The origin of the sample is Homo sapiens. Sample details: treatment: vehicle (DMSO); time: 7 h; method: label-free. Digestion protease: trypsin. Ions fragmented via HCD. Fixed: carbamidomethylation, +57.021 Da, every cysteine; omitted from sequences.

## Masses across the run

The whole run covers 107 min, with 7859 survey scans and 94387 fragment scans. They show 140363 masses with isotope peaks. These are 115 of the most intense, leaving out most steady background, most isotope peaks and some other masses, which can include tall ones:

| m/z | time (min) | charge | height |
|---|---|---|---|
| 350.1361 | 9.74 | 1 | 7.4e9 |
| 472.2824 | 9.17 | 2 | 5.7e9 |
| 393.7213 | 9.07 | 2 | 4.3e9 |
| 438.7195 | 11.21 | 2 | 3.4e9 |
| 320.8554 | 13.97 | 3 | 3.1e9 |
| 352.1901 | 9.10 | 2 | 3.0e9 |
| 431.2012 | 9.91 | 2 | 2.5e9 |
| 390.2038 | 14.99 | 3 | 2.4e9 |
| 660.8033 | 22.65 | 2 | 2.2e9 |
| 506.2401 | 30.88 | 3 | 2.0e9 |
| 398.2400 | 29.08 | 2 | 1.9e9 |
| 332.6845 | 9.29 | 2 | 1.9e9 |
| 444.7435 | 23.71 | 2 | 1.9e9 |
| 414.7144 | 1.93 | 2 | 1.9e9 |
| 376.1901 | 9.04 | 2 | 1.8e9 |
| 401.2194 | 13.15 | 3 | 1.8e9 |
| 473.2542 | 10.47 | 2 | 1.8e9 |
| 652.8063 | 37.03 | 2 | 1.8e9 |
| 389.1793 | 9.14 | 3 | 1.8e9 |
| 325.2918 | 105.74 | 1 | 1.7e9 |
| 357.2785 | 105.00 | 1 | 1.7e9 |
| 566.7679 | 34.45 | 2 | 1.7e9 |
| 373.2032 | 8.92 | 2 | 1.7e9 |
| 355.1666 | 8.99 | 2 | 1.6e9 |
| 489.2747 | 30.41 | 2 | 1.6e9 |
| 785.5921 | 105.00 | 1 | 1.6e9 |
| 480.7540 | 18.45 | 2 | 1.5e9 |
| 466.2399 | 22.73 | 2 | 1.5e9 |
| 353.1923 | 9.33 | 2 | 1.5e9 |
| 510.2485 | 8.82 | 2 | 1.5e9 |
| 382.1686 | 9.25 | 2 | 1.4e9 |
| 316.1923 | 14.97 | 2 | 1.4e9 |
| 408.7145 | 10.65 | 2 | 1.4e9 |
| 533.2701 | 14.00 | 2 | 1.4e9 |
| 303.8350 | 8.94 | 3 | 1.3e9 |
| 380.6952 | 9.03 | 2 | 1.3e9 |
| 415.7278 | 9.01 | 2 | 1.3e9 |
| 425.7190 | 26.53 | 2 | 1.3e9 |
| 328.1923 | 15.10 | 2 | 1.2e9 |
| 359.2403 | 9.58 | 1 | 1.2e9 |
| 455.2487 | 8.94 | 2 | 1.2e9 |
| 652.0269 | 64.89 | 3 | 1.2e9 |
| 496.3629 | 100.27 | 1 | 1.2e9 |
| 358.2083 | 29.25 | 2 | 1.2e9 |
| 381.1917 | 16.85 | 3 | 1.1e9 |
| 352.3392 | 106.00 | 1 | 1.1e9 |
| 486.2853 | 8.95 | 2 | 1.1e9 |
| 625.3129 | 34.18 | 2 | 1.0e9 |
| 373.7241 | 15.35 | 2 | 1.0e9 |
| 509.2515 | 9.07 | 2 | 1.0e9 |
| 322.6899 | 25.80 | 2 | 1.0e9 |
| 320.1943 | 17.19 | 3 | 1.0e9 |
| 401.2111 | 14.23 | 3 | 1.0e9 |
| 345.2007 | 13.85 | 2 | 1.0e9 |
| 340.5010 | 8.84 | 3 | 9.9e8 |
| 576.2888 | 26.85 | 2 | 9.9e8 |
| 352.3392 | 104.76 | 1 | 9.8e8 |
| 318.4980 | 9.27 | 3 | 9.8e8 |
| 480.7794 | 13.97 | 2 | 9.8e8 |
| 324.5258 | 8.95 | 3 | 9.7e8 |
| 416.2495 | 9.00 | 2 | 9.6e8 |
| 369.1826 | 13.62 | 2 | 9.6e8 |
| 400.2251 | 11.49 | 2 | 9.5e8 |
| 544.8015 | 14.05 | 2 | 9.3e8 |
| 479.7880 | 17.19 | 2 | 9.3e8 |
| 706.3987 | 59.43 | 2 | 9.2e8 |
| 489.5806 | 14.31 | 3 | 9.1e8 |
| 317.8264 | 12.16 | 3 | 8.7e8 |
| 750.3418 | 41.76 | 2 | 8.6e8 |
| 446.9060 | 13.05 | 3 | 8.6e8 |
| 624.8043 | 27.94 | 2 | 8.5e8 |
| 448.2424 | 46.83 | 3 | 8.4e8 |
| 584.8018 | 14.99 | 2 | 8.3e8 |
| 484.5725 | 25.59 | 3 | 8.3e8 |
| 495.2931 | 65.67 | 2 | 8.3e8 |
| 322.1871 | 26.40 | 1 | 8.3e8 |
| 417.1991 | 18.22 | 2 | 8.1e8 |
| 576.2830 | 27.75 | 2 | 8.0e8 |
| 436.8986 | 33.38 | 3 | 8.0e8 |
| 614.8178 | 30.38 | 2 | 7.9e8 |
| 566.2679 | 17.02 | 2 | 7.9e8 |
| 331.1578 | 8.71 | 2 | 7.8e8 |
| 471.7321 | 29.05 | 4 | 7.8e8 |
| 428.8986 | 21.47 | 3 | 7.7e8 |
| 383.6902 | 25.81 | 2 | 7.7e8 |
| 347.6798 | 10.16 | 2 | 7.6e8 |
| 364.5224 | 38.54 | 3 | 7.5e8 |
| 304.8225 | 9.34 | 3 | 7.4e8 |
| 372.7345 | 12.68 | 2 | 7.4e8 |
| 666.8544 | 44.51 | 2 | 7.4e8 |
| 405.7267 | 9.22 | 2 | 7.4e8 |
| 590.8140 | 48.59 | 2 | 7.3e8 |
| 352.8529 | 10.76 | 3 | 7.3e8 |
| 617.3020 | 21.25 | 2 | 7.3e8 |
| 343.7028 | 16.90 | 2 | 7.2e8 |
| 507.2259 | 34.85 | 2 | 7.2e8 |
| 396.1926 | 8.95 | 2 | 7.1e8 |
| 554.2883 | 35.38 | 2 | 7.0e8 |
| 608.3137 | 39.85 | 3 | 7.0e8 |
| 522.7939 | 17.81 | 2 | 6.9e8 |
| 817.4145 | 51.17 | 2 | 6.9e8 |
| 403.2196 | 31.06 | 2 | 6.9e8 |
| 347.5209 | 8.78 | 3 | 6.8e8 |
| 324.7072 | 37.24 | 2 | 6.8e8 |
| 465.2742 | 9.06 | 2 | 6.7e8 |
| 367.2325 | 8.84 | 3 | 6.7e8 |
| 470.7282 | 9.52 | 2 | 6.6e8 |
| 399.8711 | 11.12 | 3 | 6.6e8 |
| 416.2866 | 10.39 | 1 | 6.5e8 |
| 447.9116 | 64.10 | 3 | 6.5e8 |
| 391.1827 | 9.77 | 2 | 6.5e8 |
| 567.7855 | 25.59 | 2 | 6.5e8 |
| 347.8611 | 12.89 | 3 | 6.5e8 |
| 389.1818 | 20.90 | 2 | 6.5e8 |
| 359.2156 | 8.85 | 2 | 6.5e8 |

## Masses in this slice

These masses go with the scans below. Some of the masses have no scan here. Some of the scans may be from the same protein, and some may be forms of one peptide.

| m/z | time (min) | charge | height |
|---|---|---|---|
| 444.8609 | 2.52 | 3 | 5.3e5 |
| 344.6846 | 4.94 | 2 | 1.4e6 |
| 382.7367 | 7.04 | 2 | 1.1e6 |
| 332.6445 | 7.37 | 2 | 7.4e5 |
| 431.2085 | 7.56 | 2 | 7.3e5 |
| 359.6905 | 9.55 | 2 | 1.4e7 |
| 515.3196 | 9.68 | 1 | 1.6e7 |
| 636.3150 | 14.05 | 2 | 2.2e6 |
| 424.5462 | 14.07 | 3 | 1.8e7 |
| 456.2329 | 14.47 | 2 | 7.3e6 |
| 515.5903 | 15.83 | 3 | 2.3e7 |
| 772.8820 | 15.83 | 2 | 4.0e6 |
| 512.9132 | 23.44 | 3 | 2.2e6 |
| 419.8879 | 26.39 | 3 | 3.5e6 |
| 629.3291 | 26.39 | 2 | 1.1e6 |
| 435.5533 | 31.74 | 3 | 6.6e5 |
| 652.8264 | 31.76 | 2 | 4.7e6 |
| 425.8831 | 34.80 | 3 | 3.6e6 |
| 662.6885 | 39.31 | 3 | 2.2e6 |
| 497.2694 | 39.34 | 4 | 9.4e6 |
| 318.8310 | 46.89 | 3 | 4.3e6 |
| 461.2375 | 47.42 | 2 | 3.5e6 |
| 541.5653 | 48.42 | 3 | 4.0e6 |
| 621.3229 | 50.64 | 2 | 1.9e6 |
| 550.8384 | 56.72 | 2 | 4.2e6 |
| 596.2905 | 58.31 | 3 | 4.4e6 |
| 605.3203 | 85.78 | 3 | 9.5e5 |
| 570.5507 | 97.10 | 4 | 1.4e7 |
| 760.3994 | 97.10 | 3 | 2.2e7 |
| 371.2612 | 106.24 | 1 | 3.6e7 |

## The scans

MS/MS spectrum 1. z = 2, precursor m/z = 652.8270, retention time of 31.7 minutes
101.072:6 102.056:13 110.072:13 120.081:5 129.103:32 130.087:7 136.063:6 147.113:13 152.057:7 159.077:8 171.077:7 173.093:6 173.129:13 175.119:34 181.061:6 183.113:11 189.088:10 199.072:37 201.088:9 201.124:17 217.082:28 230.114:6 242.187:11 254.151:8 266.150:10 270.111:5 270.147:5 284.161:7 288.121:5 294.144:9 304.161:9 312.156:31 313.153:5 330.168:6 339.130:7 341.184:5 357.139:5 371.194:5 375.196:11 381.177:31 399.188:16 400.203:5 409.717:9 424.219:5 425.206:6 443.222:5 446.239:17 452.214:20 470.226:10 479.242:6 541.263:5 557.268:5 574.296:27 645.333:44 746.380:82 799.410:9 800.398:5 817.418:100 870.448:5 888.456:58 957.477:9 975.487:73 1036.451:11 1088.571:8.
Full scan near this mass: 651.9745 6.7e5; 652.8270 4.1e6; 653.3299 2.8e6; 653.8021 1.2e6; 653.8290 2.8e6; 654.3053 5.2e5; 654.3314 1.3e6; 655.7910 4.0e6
Interpreted peaks:
ion	m/z
imm(Q)	101.072
a1	102.056
internal-SA	159.077
internal-AT	173.093
internal-SL-CO	173.129
y1	175.119
internal-SL-H2O	183.113
a2	189.088
b2-H2O	199.072
internal-AE	201.088
internal-SL	201.124
b2	217.082
internal-SAA	230.114
y2	304.161
b3-H2O	312.156
b3	330.168
y3	375.196
b4-H2O	399.188
y8-H2O^2	400.203
y4	446.239
b5-H2O	470.226
y10-H2O^2	479.242
b6-H2O	541.263
y5-NH3	557.268
y5	574.296
y6	645.333
y7	746.380
y8-H2O	799.410
y8-NH3	800.398
y8	817.418
y9-H2O	870.448
y9	888.456
y10-H2O	957.477
y10	975.487
y11	1088.571
Best candidate: ESLSAATAQAAER
Estimated probability: 99%

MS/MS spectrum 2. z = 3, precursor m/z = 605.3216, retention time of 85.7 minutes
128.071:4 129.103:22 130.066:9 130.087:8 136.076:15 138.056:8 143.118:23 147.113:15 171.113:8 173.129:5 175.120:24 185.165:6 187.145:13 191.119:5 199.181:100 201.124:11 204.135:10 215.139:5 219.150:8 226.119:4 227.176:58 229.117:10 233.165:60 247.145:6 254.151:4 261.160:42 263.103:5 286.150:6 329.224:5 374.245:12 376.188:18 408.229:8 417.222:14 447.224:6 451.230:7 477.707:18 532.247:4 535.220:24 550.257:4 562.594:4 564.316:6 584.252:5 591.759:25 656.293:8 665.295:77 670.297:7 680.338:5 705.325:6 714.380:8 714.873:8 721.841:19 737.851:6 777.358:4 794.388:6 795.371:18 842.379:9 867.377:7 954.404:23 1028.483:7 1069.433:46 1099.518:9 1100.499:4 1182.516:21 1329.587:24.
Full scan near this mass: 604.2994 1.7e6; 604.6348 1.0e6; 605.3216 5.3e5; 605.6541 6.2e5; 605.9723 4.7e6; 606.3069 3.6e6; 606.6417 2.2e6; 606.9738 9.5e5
Interpreted peaks:
ion	m/z
y1-H2O	129.103
y1-NH3	130.087
y1	147.113
a2	199.181
b2	227.176
y2	261.160
internal-IDF	376.188
internal-DFLA	447.224
y10^2	550.257
y12^2	680.338
y6	705.325
y13^2	737.851
y14^2	794.388
y7	842.379
y9	1028.483
y10	1099.518
Best candidate: LIIDFLASVHNTDNNK
Estimated probability: 98%

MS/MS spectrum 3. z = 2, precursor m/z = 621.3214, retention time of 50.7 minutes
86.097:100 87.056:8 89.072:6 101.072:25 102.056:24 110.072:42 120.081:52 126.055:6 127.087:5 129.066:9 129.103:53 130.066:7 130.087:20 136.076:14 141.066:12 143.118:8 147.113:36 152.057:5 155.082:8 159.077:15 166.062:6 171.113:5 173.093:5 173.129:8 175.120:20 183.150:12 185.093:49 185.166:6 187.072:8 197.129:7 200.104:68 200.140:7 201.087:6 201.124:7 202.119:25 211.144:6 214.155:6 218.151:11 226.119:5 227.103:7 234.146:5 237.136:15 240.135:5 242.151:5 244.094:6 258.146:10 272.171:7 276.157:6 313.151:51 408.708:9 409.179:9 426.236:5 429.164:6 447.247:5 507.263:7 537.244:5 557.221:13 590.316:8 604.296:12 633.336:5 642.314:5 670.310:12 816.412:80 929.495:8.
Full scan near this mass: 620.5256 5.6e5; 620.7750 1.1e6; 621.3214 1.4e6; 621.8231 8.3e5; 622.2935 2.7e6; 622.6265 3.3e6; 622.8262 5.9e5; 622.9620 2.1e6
Interpreted peaks:
ion	m/z
imm(L/I)	86.097
imm(Q)	101.072
imm(E)	102.056
y1-H2O	129.103
y1-NH3	130.087
y1	147.113
b2	185.093
b3	313.151
y7^2	408.708
b4	426.236
internal-PESD	429.164
internal-PESDQ	557.221
y5	590.316
internal-PESDQI	670.310
y7	816.412
y8	929.495
Best candidate: [Acetyl]-AAQIPESDQIK
Estimated probability: 99%

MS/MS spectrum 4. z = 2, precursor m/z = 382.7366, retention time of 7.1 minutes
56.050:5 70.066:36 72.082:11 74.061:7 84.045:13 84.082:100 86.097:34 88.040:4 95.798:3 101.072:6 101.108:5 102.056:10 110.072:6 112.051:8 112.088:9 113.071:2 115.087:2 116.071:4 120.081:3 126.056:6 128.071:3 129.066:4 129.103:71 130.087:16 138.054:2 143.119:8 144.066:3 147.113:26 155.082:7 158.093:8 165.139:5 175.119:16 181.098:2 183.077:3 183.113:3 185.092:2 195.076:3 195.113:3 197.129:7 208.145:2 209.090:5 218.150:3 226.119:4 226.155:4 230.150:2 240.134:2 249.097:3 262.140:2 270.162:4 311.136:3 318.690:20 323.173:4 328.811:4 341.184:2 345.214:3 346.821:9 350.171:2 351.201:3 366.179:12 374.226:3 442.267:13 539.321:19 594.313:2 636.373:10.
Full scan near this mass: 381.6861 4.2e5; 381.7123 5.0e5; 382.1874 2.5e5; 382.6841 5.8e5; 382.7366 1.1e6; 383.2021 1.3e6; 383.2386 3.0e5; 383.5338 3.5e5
Interpreted peaks:
ion	m/z
imm(P)	70.066
imm(T)	74.061
imm(K-NH3)	84.082
a1	101.108
y1-H2O	129.103
y1-NH3	130.087
y1	147.113
b2-H2O	208.145
b2	226.155
y2-H2O	230.150
y5^2	270.162
y6^2	318.690
y3	345.214
precursor-NH3^2	374.226
y4	442.267
y5	539.321
y6	636.373
Best candidate: KPPPPTK
Estimated probability: 99%

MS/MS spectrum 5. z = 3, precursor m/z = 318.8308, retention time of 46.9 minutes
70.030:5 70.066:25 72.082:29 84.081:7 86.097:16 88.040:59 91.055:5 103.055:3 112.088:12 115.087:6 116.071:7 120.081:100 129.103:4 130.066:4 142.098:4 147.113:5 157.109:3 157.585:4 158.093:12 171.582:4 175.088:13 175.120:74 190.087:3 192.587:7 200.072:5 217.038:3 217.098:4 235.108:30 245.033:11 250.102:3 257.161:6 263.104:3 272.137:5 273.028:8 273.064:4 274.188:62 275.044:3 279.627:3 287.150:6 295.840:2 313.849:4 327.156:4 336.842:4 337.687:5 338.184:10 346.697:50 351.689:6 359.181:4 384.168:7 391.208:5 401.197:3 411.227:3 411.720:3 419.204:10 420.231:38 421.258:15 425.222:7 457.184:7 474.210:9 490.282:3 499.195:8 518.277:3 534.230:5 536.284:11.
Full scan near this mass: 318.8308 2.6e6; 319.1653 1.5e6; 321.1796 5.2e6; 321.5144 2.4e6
Interpreted peaks:
ion	m/z
imm(V)	72.082
a1	88.040
imm(R-NH3)	112.088
imm(F)	120.081
y1-H2O	157.109
y1-NH3	158.093
y1	175.120
a2	235.108
y2-NH3	257.161
b2	263.104
internal-RD	272.137
y2	274.188
y5-NH3^2	338.184
y5^2	346.697
a3	391.208
b3-H2O	401.197
y6-H2O^2	411.227
y6-NH3^2	411.720
b3	419.204
y6^2	420.231
y3	421.258
y4-H2O	518.277
b4	534.230
y4	536.284
Best candidate: DFRDFVR
Estimated probability: 99%

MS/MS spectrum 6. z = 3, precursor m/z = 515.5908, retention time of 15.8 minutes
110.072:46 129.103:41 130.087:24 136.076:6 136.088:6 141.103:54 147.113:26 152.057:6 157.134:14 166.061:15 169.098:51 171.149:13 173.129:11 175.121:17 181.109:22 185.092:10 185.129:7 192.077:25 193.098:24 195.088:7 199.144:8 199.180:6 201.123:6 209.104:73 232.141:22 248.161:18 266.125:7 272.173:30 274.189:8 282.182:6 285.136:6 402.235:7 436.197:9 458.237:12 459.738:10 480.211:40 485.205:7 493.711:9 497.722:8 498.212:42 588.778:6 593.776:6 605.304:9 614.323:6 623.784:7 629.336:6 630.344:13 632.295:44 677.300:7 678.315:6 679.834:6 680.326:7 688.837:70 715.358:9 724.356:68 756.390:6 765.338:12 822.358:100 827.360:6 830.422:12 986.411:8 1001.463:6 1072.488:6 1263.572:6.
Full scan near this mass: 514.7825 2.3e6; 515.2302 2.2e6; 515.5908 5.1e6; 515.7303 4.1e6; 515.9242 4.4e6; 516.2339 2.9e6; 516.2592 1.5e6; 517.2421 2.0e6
Interpreted peaks:
ion	m/z
y1-H2O	129.103
y1-NH3	130.087
a2	141.103
y1	147.113
b2	169.098
y2	248.161
b3	282.182
y7^2	459.738
y9^2	588.778
y10-NH3^2	623.784
y10^2	632.295
y11-H2O^2	679.834
y11-NH3^2	680.326
y11^2	688.837
y12^2	724.356
y10	1263.572
Best candidate: PALSEEERQEQTK
Estimated probability: 99%

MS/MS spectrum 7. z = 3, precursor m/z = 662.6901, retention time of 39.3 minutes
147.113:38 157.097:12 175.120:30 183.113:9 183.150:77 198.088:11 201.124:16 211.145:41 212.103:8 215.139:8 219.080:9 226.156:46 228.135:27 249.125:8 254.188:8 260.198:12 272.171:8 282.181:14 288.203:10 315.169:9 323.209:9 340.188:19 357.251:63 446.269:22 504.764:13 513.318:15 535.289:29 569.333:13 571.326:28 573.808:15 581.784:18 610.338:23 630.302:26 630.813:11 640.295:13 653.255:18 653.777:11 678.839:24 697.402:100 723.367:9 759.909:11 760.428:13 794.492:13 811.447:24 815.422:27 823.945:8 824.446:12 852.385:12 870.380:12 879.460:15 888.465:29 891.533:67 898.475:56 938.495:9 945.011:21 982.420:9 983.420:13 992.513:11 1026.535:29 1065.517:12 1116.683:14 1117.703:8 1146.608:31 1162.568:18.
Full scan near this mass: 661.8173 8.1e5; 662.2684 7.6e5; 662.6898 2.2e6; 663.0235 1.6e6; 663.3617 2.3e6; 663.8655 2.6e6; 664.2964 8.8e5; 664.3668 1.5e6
Interpreted peaks:
ion	m/z
y1	147.113
a2	183.150
b2	211.145
y2	260.198
internal-PKP	323.209
b3	340.188
y3	357.251
y8^2	446.269
internal-PPKPD	535.289
y5	569.333
b6	640.295
y14^2	759.909
b15^2	815.422
y15^2	823.945
y15^2 isotope	824.446
b8-H2O	852.385
b8	870.380
y16-H2O^2	879.460
y16^2	888.465
y8	891.533
y17^2	945.011
y10	1116.683
Best candidate: PLEQGDETPKPPKPDPLK
Estimated probability: 99%

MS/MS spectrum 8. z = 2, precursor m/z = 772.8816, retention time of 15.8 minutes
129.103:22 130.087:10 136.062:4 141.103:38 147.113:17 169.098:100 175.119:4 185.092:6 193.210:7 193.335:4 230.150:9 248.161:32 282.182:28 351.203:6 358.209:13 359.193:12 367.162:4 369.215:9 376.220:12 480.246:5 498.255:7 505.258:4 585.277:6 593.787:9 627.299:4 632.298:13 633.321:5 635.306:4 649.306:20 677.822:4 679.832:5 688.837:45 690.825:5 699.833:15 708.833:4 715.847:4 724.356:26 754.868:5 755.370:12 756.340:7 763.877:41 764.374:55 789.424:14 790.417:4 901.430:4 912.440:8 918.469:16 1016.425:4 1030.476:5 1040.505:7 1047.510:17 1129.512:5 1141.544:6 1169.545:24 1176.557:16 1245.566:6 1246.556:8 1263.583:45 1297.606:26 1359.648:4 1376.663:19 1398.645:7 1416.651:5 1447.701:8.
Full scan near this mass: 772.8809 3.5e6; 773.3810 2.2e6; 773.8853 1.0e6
The same neutral mass as scan 6, in a different charge state and at about the same time. Shared peaks include scan 6's b2, b3, y1, y2, y10, y10^2, y11^2 and y12^2.
Interpreted peaks:
ion	m/z
y1-H2O	129.103
y1-NH3	130.087
a2	141.103
y1	147.113
b2	169.098
y2-H2O	230.150
y2	248.161
b3	282.182
b4-H2O	351.203
y3-H2O	358.209
y3-NH3	359.193
b4	369.215
y3	376.220
b5-H2O	480.246
b5	498.255
y4	505.258
b10^2	585.277
b6	627.299
y10^2	632.298
y5	633.321
b11^2	649.306
y11-H2O^2	679.832
y11^2	688.837
b12-H2O^2	690.825
b12^2	699.833
y12-NH3^2	715.847
y12^2	724.356
b7	756.340
precursor-H2O^2	763.877
precursor-NH3^2	764.374
y6	789.424
y7-NH3	901.430
b8	912.440
y7	918.469
y8-NH3	1030.476
b9	1040.505
y8	1047.510
a10	1141.544
b10	1169.545
y9	1176.557
y10-H2O	1245.566
y10-NH3	1246.556
y10	1263.583
b11	1297.606
y11-NH3	1359.648
y11	1376.663
b12	1398.645
y12	1447.701
Best candidate: PALSEEERQEQTK
Estimated probability: 99%

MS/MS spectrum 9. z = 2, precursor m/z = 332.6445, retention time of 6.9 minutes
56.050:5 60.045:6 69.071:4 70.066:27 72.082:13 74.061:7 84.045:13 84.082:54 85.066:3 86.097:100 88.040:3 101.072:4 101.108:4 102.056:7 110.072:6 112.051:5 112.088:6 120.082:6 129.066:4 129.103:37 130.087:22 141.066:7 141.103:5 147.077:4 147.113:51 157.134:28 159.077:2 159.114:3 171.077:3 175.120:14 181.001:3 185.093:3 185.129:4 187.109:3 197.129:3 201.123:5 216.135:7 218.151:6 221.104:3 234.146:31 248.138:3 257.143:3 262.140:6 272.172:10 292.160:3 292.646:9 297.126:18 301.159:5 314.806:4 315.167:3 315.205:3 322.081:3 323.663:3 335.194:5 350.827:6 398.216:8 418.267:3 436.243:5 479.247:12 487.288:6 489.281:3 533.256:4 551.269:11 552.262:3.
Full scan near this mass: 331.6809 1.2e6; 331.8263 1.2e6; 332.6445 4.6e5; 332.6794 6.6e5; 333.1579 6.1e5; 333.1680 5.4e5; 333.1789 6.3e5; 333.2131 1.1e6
Interpreted peaks: no ion series assigned
Best candidate: no reliable match

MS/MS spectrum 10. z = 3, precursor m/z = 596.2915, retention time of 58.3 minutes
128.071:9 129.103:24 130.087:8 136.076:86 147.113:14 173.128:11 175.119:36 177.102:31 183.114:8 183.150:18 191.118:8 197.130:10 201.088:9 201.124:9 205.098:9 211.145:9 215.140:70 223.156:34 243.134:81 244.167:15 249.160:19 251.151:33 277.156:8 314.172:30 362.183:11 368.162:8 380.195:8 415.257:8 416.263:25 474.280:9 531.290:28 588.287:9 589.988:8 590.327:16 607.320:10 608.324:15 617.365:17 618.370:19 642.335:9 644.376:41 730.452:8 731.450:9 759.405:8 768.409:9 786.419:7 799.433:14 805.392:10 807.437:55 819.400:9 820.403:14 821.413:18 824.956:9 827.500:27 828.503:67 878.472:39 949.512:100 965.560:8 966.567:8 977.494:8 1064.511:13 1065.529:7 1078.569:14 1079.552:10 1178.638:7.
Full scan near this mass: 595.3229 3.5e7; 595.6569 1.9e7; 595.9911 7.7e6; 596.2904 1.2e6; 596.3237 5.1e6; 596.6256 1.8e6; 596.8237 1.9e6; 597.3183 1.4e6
Interpreted peaks:
ion	m/z
y1-H2O	129.103
y1-NH3	130.087
imm(Y)	136.076
y1	147.113
a2	177.102
b2	205.098
y2	244.167
b3	368.162
y10-NH3^2	588.287
y5	642.335
y6	805.392
y8	977.494
y9	1064.511
Best candidate: GFYLNQSTAYHFNPK
Estimated probability: 90%

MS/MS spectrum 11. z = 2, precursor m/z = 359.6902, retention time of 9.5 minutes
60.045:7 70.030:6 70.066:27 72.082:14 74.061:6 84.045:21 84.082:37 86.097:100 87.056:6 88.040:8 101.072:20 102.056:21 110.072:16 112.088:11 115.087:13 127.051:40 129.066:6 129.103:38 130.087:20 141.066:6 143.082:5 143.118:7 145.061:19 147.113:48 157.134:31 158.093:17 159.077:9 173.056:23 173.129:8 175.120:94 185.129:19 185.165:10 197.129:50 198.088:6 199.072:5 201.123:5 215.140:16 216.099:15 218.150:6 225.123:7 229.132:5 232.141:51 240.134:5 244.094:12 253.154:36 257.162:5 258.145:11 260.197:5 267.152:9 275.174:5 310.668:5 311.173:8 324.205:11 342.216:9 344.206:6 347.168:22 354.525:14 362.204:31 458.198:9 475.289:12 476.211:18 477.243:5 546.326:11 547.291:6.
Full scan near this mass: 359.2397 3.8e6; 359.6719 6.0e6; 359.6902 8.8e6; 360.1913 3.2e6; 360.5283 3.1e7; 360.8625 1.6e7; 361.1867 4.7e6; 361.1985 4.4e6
Interpreted peaks:
ion	m/z
imm(S)	60.045
imm(Q-NH3)	84.045
imm(K-NH3)	84.082
imm(L/I)	86.097
imm(D)	88.040
imm(Q)	101.072
y1-H2O	129.103
y1-NH3	130.087
a2	145.061
y1	147.113
b2	173.056
a3	216.099
b3	244.094
y2-H2O	257.162
y2-NH3	258.145
y2	275.174
y3	362.204
y4	475.289
y5	546.326
Best candidate: GDALSQK
Estimated probability: 98%

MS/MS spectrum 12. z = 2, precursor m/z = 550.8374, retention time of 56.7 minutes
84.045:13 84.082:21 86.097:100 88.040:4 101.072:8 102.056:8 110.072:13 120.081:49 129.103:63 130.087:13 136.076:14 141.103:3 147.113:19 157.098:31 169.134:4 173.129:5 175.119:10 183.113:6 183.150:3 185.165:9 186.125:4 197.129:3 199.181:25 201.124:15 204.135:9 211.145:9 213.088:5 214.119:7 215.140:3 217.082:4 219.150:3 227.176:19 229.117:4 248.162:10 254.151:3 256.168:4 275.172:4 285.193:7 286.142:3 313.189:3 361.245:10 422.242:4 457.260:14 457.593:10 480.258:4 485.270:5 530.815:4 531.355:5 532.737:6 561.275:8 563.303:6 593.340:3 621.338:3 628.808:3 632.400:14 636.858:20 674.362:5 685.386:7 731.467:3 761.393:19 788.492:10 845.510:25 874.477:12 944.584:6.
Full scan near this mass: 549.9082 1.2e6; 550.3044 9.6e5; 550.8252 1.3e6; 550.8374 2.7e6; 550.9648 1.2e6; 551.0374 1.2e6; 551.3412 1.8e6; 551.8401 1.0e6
Interpreted peaks:
ion	m/z
imm(K-NH3)	84.082
imm(L/I)	86.097
a2	129.103
y1-NH3	130.087
y1	147.113
b2	157.098
internal-VT-CO	173.129
internal-VT-H2O	183.113
internal-IT-H2O	197.129
internal-II-CO	199.181
internal-VT	201.124
internal-VGG	214.119
internal-IT	215.140
internal-II	227.176
y2	248.162
b3	256.168
a4	285.193
b4	313.189
y3	361.245
y5	531.355
y6	632.400
y7	731.467
y8	788.492
y9	845.510
y10	944.584
Best candidate: GVVGGVTGIITK
Estimated probability: 99%

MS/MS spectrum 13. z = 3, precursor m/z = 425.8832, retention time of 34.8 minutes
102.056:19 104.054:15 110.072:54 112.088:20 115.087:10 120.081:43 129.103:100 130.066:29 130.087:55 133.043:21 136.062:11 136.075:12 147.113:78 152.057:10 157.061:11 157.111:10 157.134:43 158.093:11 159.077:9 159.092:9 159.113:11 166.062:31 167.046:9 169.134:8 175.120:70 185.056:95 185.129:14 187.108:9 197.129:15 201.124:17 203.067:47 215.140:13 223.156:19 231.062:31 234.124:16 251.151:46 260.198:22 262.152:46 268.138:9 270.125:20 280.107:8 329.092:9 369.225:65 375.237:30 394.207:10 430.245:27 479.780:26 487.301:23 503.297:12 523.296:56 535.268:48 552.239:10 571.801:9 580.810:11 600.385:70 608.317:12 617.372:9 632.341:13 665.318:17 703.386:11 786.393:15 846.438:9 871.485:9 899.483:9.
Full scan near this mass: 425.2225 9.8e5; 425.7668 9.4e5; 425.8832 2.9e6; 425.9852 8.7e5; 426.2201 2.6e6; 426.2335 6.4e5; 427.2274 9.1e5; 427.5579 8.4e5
Interpreted peaks:
ion	m/z
imm(M)	104.054
imm(R-NH3)	112.088
y1-H2O	129.103
y1-NH3	130.087
y1	147.113
a2	203.067
b2	231.062
y2	260.198
y7^2	430.245
y8^2	479.780
y9^2	523.296
y10-H2O^2	571.801
y10^2	580.810
y6	703.386
Best candidate: DDSVRPNMTLK
Estimated probability: 99%

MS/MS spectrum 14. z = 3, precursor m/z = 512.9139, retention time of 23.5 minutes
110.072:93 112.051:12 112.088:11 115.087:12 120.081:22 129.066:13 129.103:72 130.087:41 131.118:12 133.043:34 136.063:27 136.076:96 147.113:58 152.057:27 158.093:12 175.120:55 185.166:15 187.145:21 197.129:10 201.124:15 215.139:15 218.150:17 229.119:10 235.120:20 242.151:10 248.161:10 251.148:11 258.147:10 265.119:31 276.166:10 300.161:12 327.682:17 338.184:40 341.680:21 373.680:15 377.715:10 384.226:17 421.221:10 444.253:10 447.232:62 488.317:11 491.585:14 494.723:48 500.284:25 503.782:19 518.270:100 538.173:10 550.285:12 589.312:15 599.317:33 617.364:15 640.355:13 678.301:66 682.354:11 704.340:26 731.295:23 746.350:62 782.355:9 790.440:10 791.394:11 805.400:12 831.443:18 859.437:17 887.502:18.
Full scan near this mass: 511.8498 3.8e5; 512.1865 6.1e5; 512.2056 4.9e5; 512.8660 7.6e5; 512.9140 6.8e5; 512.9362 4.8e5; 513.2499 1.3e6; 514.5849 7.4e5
Interpreted peaks:
ion	m/z
imm(R-NH3)	112.088
imm(C(cam))	133.043
y1-NH3	158.093
y1	175.120
a2	185.166
y2	276.166
b5^2	300.161
b6^2	373.680
b7-H2O^2	421.221
y4	447.232
precursor-CH4SO^3	491.585
y5	518.270
b5	599.317
y6	678.301
b6-CH4SO	682.354
b6	746.350
a7	831.443
b7	859.437
Best candidate: IVRDDM[Oxidation]LCAGNTR
Estimated probability: 99%

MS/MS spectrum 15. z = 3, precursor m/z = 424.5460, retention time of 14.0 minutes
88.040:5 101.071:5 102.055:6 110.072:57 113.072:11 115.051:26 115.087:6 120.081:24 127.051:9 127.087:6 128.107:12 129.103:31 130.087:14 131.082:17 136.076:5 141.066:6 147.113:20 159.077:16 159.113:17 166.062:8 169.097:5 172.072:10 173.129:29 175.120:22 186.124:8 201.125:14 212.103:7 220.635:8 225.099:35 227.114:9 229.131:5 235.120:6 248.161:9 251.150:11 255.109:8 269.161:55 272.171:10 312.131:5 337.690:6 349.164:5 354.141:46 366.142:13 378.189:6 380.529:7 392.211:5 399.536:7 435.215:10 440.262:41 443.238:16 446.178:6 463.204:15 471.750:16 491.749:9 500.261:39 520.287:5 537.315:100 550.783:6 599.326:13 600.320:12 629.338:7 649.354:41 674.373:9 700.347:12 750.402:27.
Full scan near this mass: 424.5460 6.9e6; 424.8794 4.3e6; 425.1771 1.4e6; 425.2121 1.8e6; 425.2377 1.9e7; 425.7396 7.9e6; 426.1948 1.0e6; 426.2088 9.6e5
Interpreted peaks:
ion	m/z
imm(H)	110.072
b2	115.051
internal-GT-CO	131.082
internal-GT-H2O	141.066
internal-GT	159.077
internal-PA	169.097
b3	172.072
y1	175.120
internal-PN	212.103
y4^2	220.635
internal-HP	235.120
b4-H2O	255.109
y5^2	269.161
y2	272.171
b5-H2O	312.131
y6^2	337.690
internal-PNH	349.164
y4	440.262
y8^2	443.238
y9^2	471.750
y10-NH3^2	491.749
y10^2	500.261
y5-NH3	520.287
y5	537.315
y11^2	550.783
y6	674.373
Best candidate: GGGTGGPNHPPAPR
Estimated probability: 99%

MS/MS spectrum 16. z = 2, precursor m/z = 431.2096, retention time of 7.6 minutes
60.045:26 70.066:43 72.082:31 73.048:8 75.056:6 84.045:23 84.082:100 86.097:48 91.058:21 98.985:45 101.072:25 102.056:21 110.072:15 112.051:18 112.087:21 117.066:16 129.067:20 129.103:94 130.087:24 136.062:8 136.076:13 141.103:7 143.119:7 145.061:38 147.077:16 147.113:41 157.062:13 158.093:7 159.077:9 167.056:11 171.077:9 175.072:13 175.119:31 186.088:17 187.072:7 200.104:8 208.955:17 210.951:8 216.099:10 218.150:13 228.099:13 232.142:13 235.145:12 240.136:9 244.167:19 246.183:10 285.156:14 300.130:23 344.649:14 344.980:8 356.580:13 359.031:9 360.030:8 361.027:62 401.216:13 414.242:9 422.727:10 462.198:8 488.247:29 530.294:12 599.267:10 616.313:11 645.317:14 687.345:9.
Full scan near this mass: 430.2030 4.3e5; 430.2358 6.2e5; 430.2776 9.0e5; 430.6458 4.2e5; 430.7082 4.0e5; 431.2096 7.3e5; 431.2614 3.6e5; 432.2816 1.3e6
Interpreted peaks:
ion	m/z
a1	60.045
imm(P)	70.066
imm(E-H2O)	84.045
imm(Q)	101.072
imm(E)	102.056
imm(R-NH3)	112.087
a2	147.077
b2-H2O	157.062
y1-NH3	158.093
b2	175.072
y1	175.119
b3-H2O	228.099
y3	401.216
y4	488.247
y5	616.313
y6	687.345
Best candidate: SSAQSPER
Estimated probability: 90%

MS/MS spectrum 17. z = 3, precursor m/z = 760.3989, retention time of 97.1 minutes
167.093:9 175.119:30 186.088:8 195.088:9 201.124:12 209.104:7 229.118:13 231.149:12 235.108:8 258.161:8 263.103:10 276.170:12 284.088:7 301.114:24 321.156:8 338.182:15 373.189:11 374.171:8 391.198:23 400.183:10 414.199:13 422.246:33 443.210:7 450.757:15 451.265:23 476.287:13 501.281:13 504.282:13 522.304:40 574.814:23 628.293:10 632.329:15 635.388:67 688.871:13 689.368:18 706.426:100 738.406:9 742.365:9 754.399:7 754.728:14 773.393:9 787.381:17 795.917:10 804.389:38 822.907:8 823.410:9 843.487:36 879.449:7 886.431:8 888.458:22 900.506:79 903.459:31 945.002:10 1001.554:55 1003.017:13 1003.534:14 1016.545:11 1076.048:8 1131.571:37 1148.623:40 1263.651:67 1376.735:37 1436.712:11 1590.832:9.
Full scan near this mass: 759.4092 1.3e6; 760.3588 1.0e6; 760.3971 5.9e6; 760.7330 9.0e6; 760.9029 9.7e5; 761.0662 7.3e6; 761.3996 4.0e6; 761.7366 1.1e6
Interpreted peaks:
ion	m/z
internal-GH-CO	167.093
y1	175.119
internal-GQ	186.088
internal-GH	195.088
internal-DL-CO	201.124
internal-HA	209.104
internal-DL	229.118
internal-FD-CO	235.108
b2-H2O	258.161
internal-FD	263.103
b2	276.170
internal-GQD	301.114
y2-NH3	321.156
y2	338.182
b3-H2O	373.189
b3-NH3	374.171
b3	391.198
internal-GQDV	400.183
internal-DLGQ	414.199
y7^2	422.246
y8^2	450.757
y3	451.265
a4	476.287
y9^2	501.281
b4	504.282
y4	522.304
y10^2	574.814
y11^2	632.329
y5	635.388
y12^2	688.871
b6	689.368
y6	706.426
y13^2	738.406
precursor-H2O^3	754.399
precursor-NH3^3	754.728
b14^2	787.381
y14^2	795.917
b7	804.389
b15^2	822.907
b15^2 isotope	823.410
y7	843.487
b16^2	879.449
b8-NH3	886.431
y16^2	888.458
y8	900.506
b8	903.459
y17^2	945.002
y9	1001.554
b9	1016.545
y19^2	1076.048
b10	1131.571
y10	1148.623
y11	1263.651
y12	1376.735
b13	1436.712
y14	1590.832
Best candidate: KFDLGQDVIDFTGHALALYR
Estimated probability: 99%

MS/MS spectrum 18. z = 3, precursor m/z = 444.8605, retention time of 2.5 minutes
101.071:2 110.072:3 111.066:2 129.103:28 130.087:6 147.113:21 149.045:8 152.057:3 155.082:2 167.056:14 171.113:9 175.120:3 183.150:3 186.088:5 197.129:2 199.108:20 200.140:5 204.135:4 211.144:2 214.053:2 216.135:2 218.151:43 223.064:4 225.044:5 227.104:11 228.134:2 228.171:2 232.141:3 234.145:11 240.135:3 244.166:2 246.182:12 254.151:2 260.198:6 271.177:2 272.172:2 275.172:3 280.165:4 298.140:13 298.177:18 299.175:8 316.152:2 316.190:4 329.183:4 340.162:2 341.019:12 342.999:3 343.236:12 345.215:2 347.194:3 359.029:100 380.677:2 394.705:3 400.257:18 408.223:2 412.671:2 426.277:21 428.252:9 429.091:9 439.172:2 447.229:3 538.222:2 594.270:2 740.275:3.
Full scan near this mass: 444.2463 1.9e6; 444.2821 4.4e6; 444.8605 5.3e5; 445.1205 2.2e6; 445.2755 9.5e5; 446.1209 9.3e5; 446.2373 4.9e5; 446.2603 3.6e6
Interpreted peaks:
ion	m/z
imm(H)	110.072
y1-H2O	129.103
y1-NH3	130.087
y1	147.113
y2	204.135
b2-H2O	240.135
y7^2	439.172
y9^2	538.222
y6	740.275
Best candidate: EKPTHCSECGK
Estimated probability: 90%

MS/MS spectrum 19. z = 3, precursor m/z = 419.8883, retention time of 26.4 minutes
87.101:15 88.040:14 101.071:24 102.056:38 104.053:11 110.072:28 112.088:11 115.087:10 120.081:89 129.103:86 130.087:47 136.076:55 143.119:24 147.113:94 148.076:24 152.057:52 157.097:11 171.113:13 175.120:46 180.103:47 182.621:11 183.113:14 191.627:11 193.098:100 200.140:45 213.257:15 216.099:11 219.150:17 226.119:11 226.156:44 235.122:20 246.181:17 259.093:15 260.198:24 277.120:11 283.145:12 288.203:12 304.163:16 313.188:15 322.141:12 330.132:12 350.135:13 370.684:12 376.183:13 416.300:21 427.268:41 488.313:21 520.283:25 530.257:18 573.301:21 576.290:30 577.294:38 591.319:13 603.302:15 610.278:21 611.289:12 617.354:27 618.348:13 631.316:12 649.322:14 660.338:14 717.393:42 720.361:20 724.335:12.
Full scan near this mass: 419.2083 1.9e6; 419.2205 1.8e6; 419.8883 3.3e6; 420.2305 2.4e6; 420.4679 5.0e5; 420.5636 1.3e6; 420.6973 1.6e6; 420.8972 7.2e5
Interpreted peaks:
ion	m/z
imm(Q)	101.071
imm(E)	102.056
imm(M)	104.053
y1-H2O	129.103
y1-NH3	130.087
y1	147.113
b3^2	157.097
b2	226.156
y2	260.198
b3	313.188
internal-AEE	330.132
y4	520.283
y5-H2O	631.316
y5	649.322
y6	720.361
Best candidate: KPSPQAEEMLK
Estimated probability: 99%

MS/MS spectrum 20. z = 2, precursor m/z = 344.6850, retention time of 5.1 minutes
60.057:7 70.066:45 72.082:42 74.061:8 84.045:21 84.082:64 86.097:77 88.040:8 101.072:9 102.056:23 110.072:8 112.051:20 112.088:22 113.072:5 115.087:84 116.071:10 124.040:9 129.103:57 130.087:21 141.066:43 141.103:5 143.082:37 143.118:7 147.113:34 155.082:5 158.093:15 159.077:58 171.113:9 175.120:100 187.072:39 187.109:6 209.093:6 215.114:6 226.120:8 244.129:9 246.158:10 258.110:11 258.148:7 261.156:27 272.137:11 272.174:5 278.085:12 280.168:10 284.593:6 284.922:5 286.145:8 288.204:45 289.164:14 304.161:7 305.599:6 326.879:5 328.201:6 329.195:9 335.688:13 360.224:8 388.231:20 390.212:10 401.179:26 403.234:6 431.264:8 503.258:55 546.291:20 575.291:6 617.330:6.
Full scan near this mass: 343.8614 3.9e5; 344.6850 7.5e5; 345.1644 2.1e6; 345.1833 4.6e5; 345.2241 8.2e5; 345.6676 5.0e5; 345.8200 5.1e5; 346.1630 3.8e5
Interpreted peaks:
ion	m/z
imm(V)	72.082
imm(K-NH3)	84.082
imm(D)	88.040
a2	115.087
y1-H2O	129.103
y1-NH3	130.087
b2	143.082
y1	147.113
y2-NH3	244.129
b3	258.110
y2	261.156
y3	360.224
y4	431.264
y5	546.291
y6	617.330
Best candidate: AADAVNK
Estimated probability: 99%

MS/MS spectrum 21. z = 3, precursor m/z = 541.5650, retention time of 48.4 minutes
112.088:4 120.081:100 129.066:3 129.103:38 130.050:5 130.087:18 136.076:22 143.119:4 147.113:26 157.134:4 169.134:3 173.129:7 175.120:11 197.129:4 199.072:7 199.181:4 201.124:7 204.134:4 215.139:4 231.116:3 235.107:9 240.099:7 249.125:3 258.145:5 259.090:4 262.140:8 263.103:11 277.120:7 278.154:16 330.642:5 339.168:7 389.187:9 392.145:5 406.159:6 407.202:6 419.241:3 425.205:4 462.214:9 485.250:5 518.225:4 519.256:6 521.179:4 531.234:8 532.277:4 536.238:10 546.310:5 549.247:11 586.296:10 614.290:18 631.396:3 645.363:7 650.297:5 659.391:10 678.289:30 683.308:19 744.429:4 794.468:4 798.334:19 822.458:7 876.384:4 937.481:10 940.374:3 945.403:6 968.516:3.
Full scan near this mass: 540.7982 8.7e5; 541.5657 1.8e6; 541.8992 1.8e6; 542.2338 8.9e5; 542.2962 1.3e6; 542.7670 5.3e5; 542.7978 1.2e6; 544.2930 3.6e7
Interpreted peaks:
ion	m/z
imm(R-NH3)	112.088
imm(F)	120.081
y1-H2O	129.103
y1-NH3	130.087
y1	147.113
internal-FD-CO	235.107
internal-EF-CO	249.125
internal-FD	263.103
internal-EF	277.120
y2	278.154
b6-H2O^2	330.642
y3-H2O	389.187
internal-EFD	392.145
internal-FEE	406.159
b4	462.214
b5-CH4SO	485.250
y4-H2O	518.225
b5-H2O	531.234
y4	536.238
b5	549.247
b6-CH4SO	614.290
a6	650.297
b6	678.289
y5	683.308
y6	798.334
b8-CH4SO	876.384
y7	945.403
Best candidate: RM[Oxidation]TGSEFDFEEMK
Estimated probability: 99%

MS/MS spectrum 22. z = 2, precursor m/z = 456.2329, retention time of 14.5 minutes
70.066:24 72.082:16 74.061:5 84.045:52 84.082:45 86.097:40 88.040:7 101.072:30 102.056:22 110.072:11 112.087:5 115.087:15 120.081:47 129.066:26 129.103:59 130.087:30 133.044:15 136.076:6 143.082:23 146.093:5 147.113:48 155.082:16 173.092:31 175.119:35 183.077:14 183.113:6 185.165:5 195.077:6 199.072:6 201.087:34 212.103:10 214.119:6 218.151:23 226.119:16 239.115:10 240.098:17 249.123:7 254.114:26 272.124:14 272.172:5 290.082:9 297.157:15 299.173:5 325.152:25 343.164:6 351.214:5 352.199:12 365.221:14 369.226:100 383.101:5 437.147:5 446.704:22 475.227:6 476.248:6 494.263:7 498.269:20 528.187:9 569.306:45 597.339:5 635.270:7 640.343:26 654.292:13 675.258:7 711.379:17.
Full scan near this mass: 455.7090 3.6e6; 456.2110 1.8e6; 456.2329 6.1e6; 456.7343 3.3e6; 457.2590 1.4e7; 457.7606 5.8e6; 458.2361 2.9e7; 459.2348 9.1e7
Interpreted peaks:
ion	m/z
imm(P)	70.066
imm(E-H2O)	84.045
a1	102.056
imm(R-NH3)	112.087
a2	173.092
y1	175.119
b2-H2O	183.077
b2	201.087
internal-AAA	214.119
b3-H2O	254.114
b3	272.124
y2	272.172
b4-H2O	325.152
b4	343.164
y3-H2O	351.214
y3-NH3	352.199
y3	369.226
y4	498.269
y5	569.306
y6	640.343
y7	711.379
Best candidate: EAAAAEPPR
Estimated probability: 99%

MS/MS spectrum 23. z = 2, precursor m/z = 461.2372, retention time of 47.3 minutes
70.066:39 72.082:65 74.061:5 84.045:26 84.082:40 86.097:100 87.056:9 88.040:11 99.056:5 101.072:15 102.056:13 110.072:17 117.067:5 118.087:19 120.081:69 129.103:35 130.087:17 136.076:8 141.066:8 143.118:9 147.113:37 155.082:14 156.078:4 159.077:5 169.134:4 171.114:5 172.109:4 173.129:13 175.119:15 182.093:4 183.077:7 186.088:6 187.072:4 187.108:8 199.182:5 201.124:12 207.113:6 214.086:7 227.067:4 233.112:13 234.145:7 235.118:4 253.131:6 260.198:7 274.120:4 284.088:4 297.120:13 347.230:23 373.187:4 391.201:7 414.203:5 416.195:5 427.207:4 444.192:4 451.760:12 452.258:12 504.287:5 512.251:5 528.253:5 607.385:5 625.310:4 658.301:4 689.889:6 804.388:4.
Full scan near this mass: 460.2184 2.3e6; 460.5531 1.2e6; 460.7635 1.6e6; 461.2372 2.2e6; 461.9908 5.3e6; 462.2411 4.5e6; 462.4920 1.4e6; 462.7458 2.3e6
Interpreted peaks:
ion	m/z
imm(V)	72.082
imm(Q-NH3)	84.045
imm(K-NH3)	84.082
imm(L/I)	86.097
imm(D)	88.040
imm(Q)	101.072
y1	118.087
imm(F)	120.081
y2	233.112
b3-H2O	373.187
b3	391.201
internal-DLGQ	414.203
b4	504.287
b7	804.388
Best candidate: KFDLGQDV
Estimated probability: 35%

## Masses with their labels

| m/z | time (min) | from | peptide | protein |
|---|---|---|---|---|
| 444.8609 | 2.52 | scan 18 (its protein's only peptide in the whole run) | EKPTHCSECGK | ZNF217 (rests on one peptide) |
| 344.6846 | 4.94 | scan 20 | AADAVNK | SNX2 |
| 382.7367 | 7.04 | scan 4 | KPPPPTK | PRRC2A |
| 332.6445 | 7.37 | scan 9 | unknown | - |
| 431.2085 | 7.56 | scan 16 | SSAQSPER | VPS13C |
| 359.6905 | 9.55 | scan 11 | GDALSQK | RRP1 |
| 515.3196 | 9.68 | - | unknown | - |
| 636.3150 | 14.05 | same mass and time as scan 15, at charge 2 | GGGTGGPNHPPAPR | PRRC2A |
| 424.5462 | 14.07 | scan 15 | GGGTGGPNHPPAPR | PRRC2A |
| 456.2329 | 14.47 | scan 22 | EAAAAEPPR | CLUH |
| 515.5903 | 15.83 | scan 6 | PALSEEERQEQTK | UBXN1 |
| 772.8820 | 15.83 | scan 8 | PALSEEERQEQTK | UBXN1 |
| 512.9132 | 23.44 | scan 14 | IVRDDM[Oxidation]LCAGNTR | TPSB2 (or a close relative) |
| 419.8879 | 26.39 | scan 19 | KPSPQAEEMLK | MAD2L1BP |
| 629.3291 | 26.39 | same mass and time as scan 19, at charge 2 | KPSPQAEEMLK | MAD2L1BP |
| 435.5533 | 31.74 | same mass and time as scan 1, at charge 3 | ESLSAATAQAAER | VPS13C |
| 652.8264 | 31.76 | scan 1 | ESLSAATAQAAER | VPS13C |
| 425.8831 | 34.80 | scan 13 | DDSVRPNMTLK | VPS13C |
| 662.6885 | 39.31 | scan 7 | PLEQGDETPKPPKPDPLK | PRRC2A |
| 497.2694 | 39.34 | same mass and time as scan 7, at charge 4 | PLEQGDETPKPPKPDPLK | PRRC2A |
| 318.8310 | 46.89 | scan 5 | DFRDFVR | SUMF2 |
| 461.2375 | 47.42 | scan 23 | KFDLGQDV (only a guess) | GDI2 (or a close relative), if the peptide is right |
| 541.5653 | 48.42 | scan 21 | RM[Oxidation]TGSEFDFEEMK | GDI2 |
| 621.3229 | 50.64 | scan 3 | [Acetyl]-AAQIPESDQIK | TIMM9 |
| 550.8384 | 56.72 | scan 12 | GVVGGVTGIITK | VPS13C |
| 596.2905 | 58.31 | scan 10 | GFYLNQSTAYHFNPK | CLUH |
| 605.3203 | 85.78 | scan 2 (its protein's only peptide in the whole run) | LIIDFLASVHNTDNNK | ABHD6 (rests on one peptide) |
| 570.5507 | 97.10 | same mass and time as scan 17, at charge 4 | KFDLGQDVIDFTGHALALYR | GDI2 (or a close relative) |
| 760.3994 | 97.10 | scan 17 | KFDLGQDVIDFTGHALALYR | GDI2 (or a close relative) |
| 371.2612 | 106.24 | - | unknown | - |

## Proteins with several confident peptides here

- Scans 1, 12, 13 and 16: 4 peptides of Intermembrane lipid transfer protein VPS13C (VPS13C, Q709C8). These scans cover residues 838-845, 1212-1224, 2096-2106 and 3527-3538 of its 3753 residues.
- Scans 4, 7 and 15: 3 peptides of Protein PRRC2A (PRRC2A, P48634). These scans cover residues 954-960, 968-985 and 1067-1080 of its 2157 residues.
- Scans 10 and 22: 2 peptides of Clustered mitochondria protein homolog (CLUH, O75153). These scans cover residues 14-22 and 257-271 of its 1309 residues.
- Scans 17 and 21: 2 peptides of Rab GDP dissociation inhibitor beta (GDI2, P50395). These scans cover residues 174-193 and 423-435 of its 445 residues. 1 of the peptides could also come from a close relative. Scan 23 may belong here too.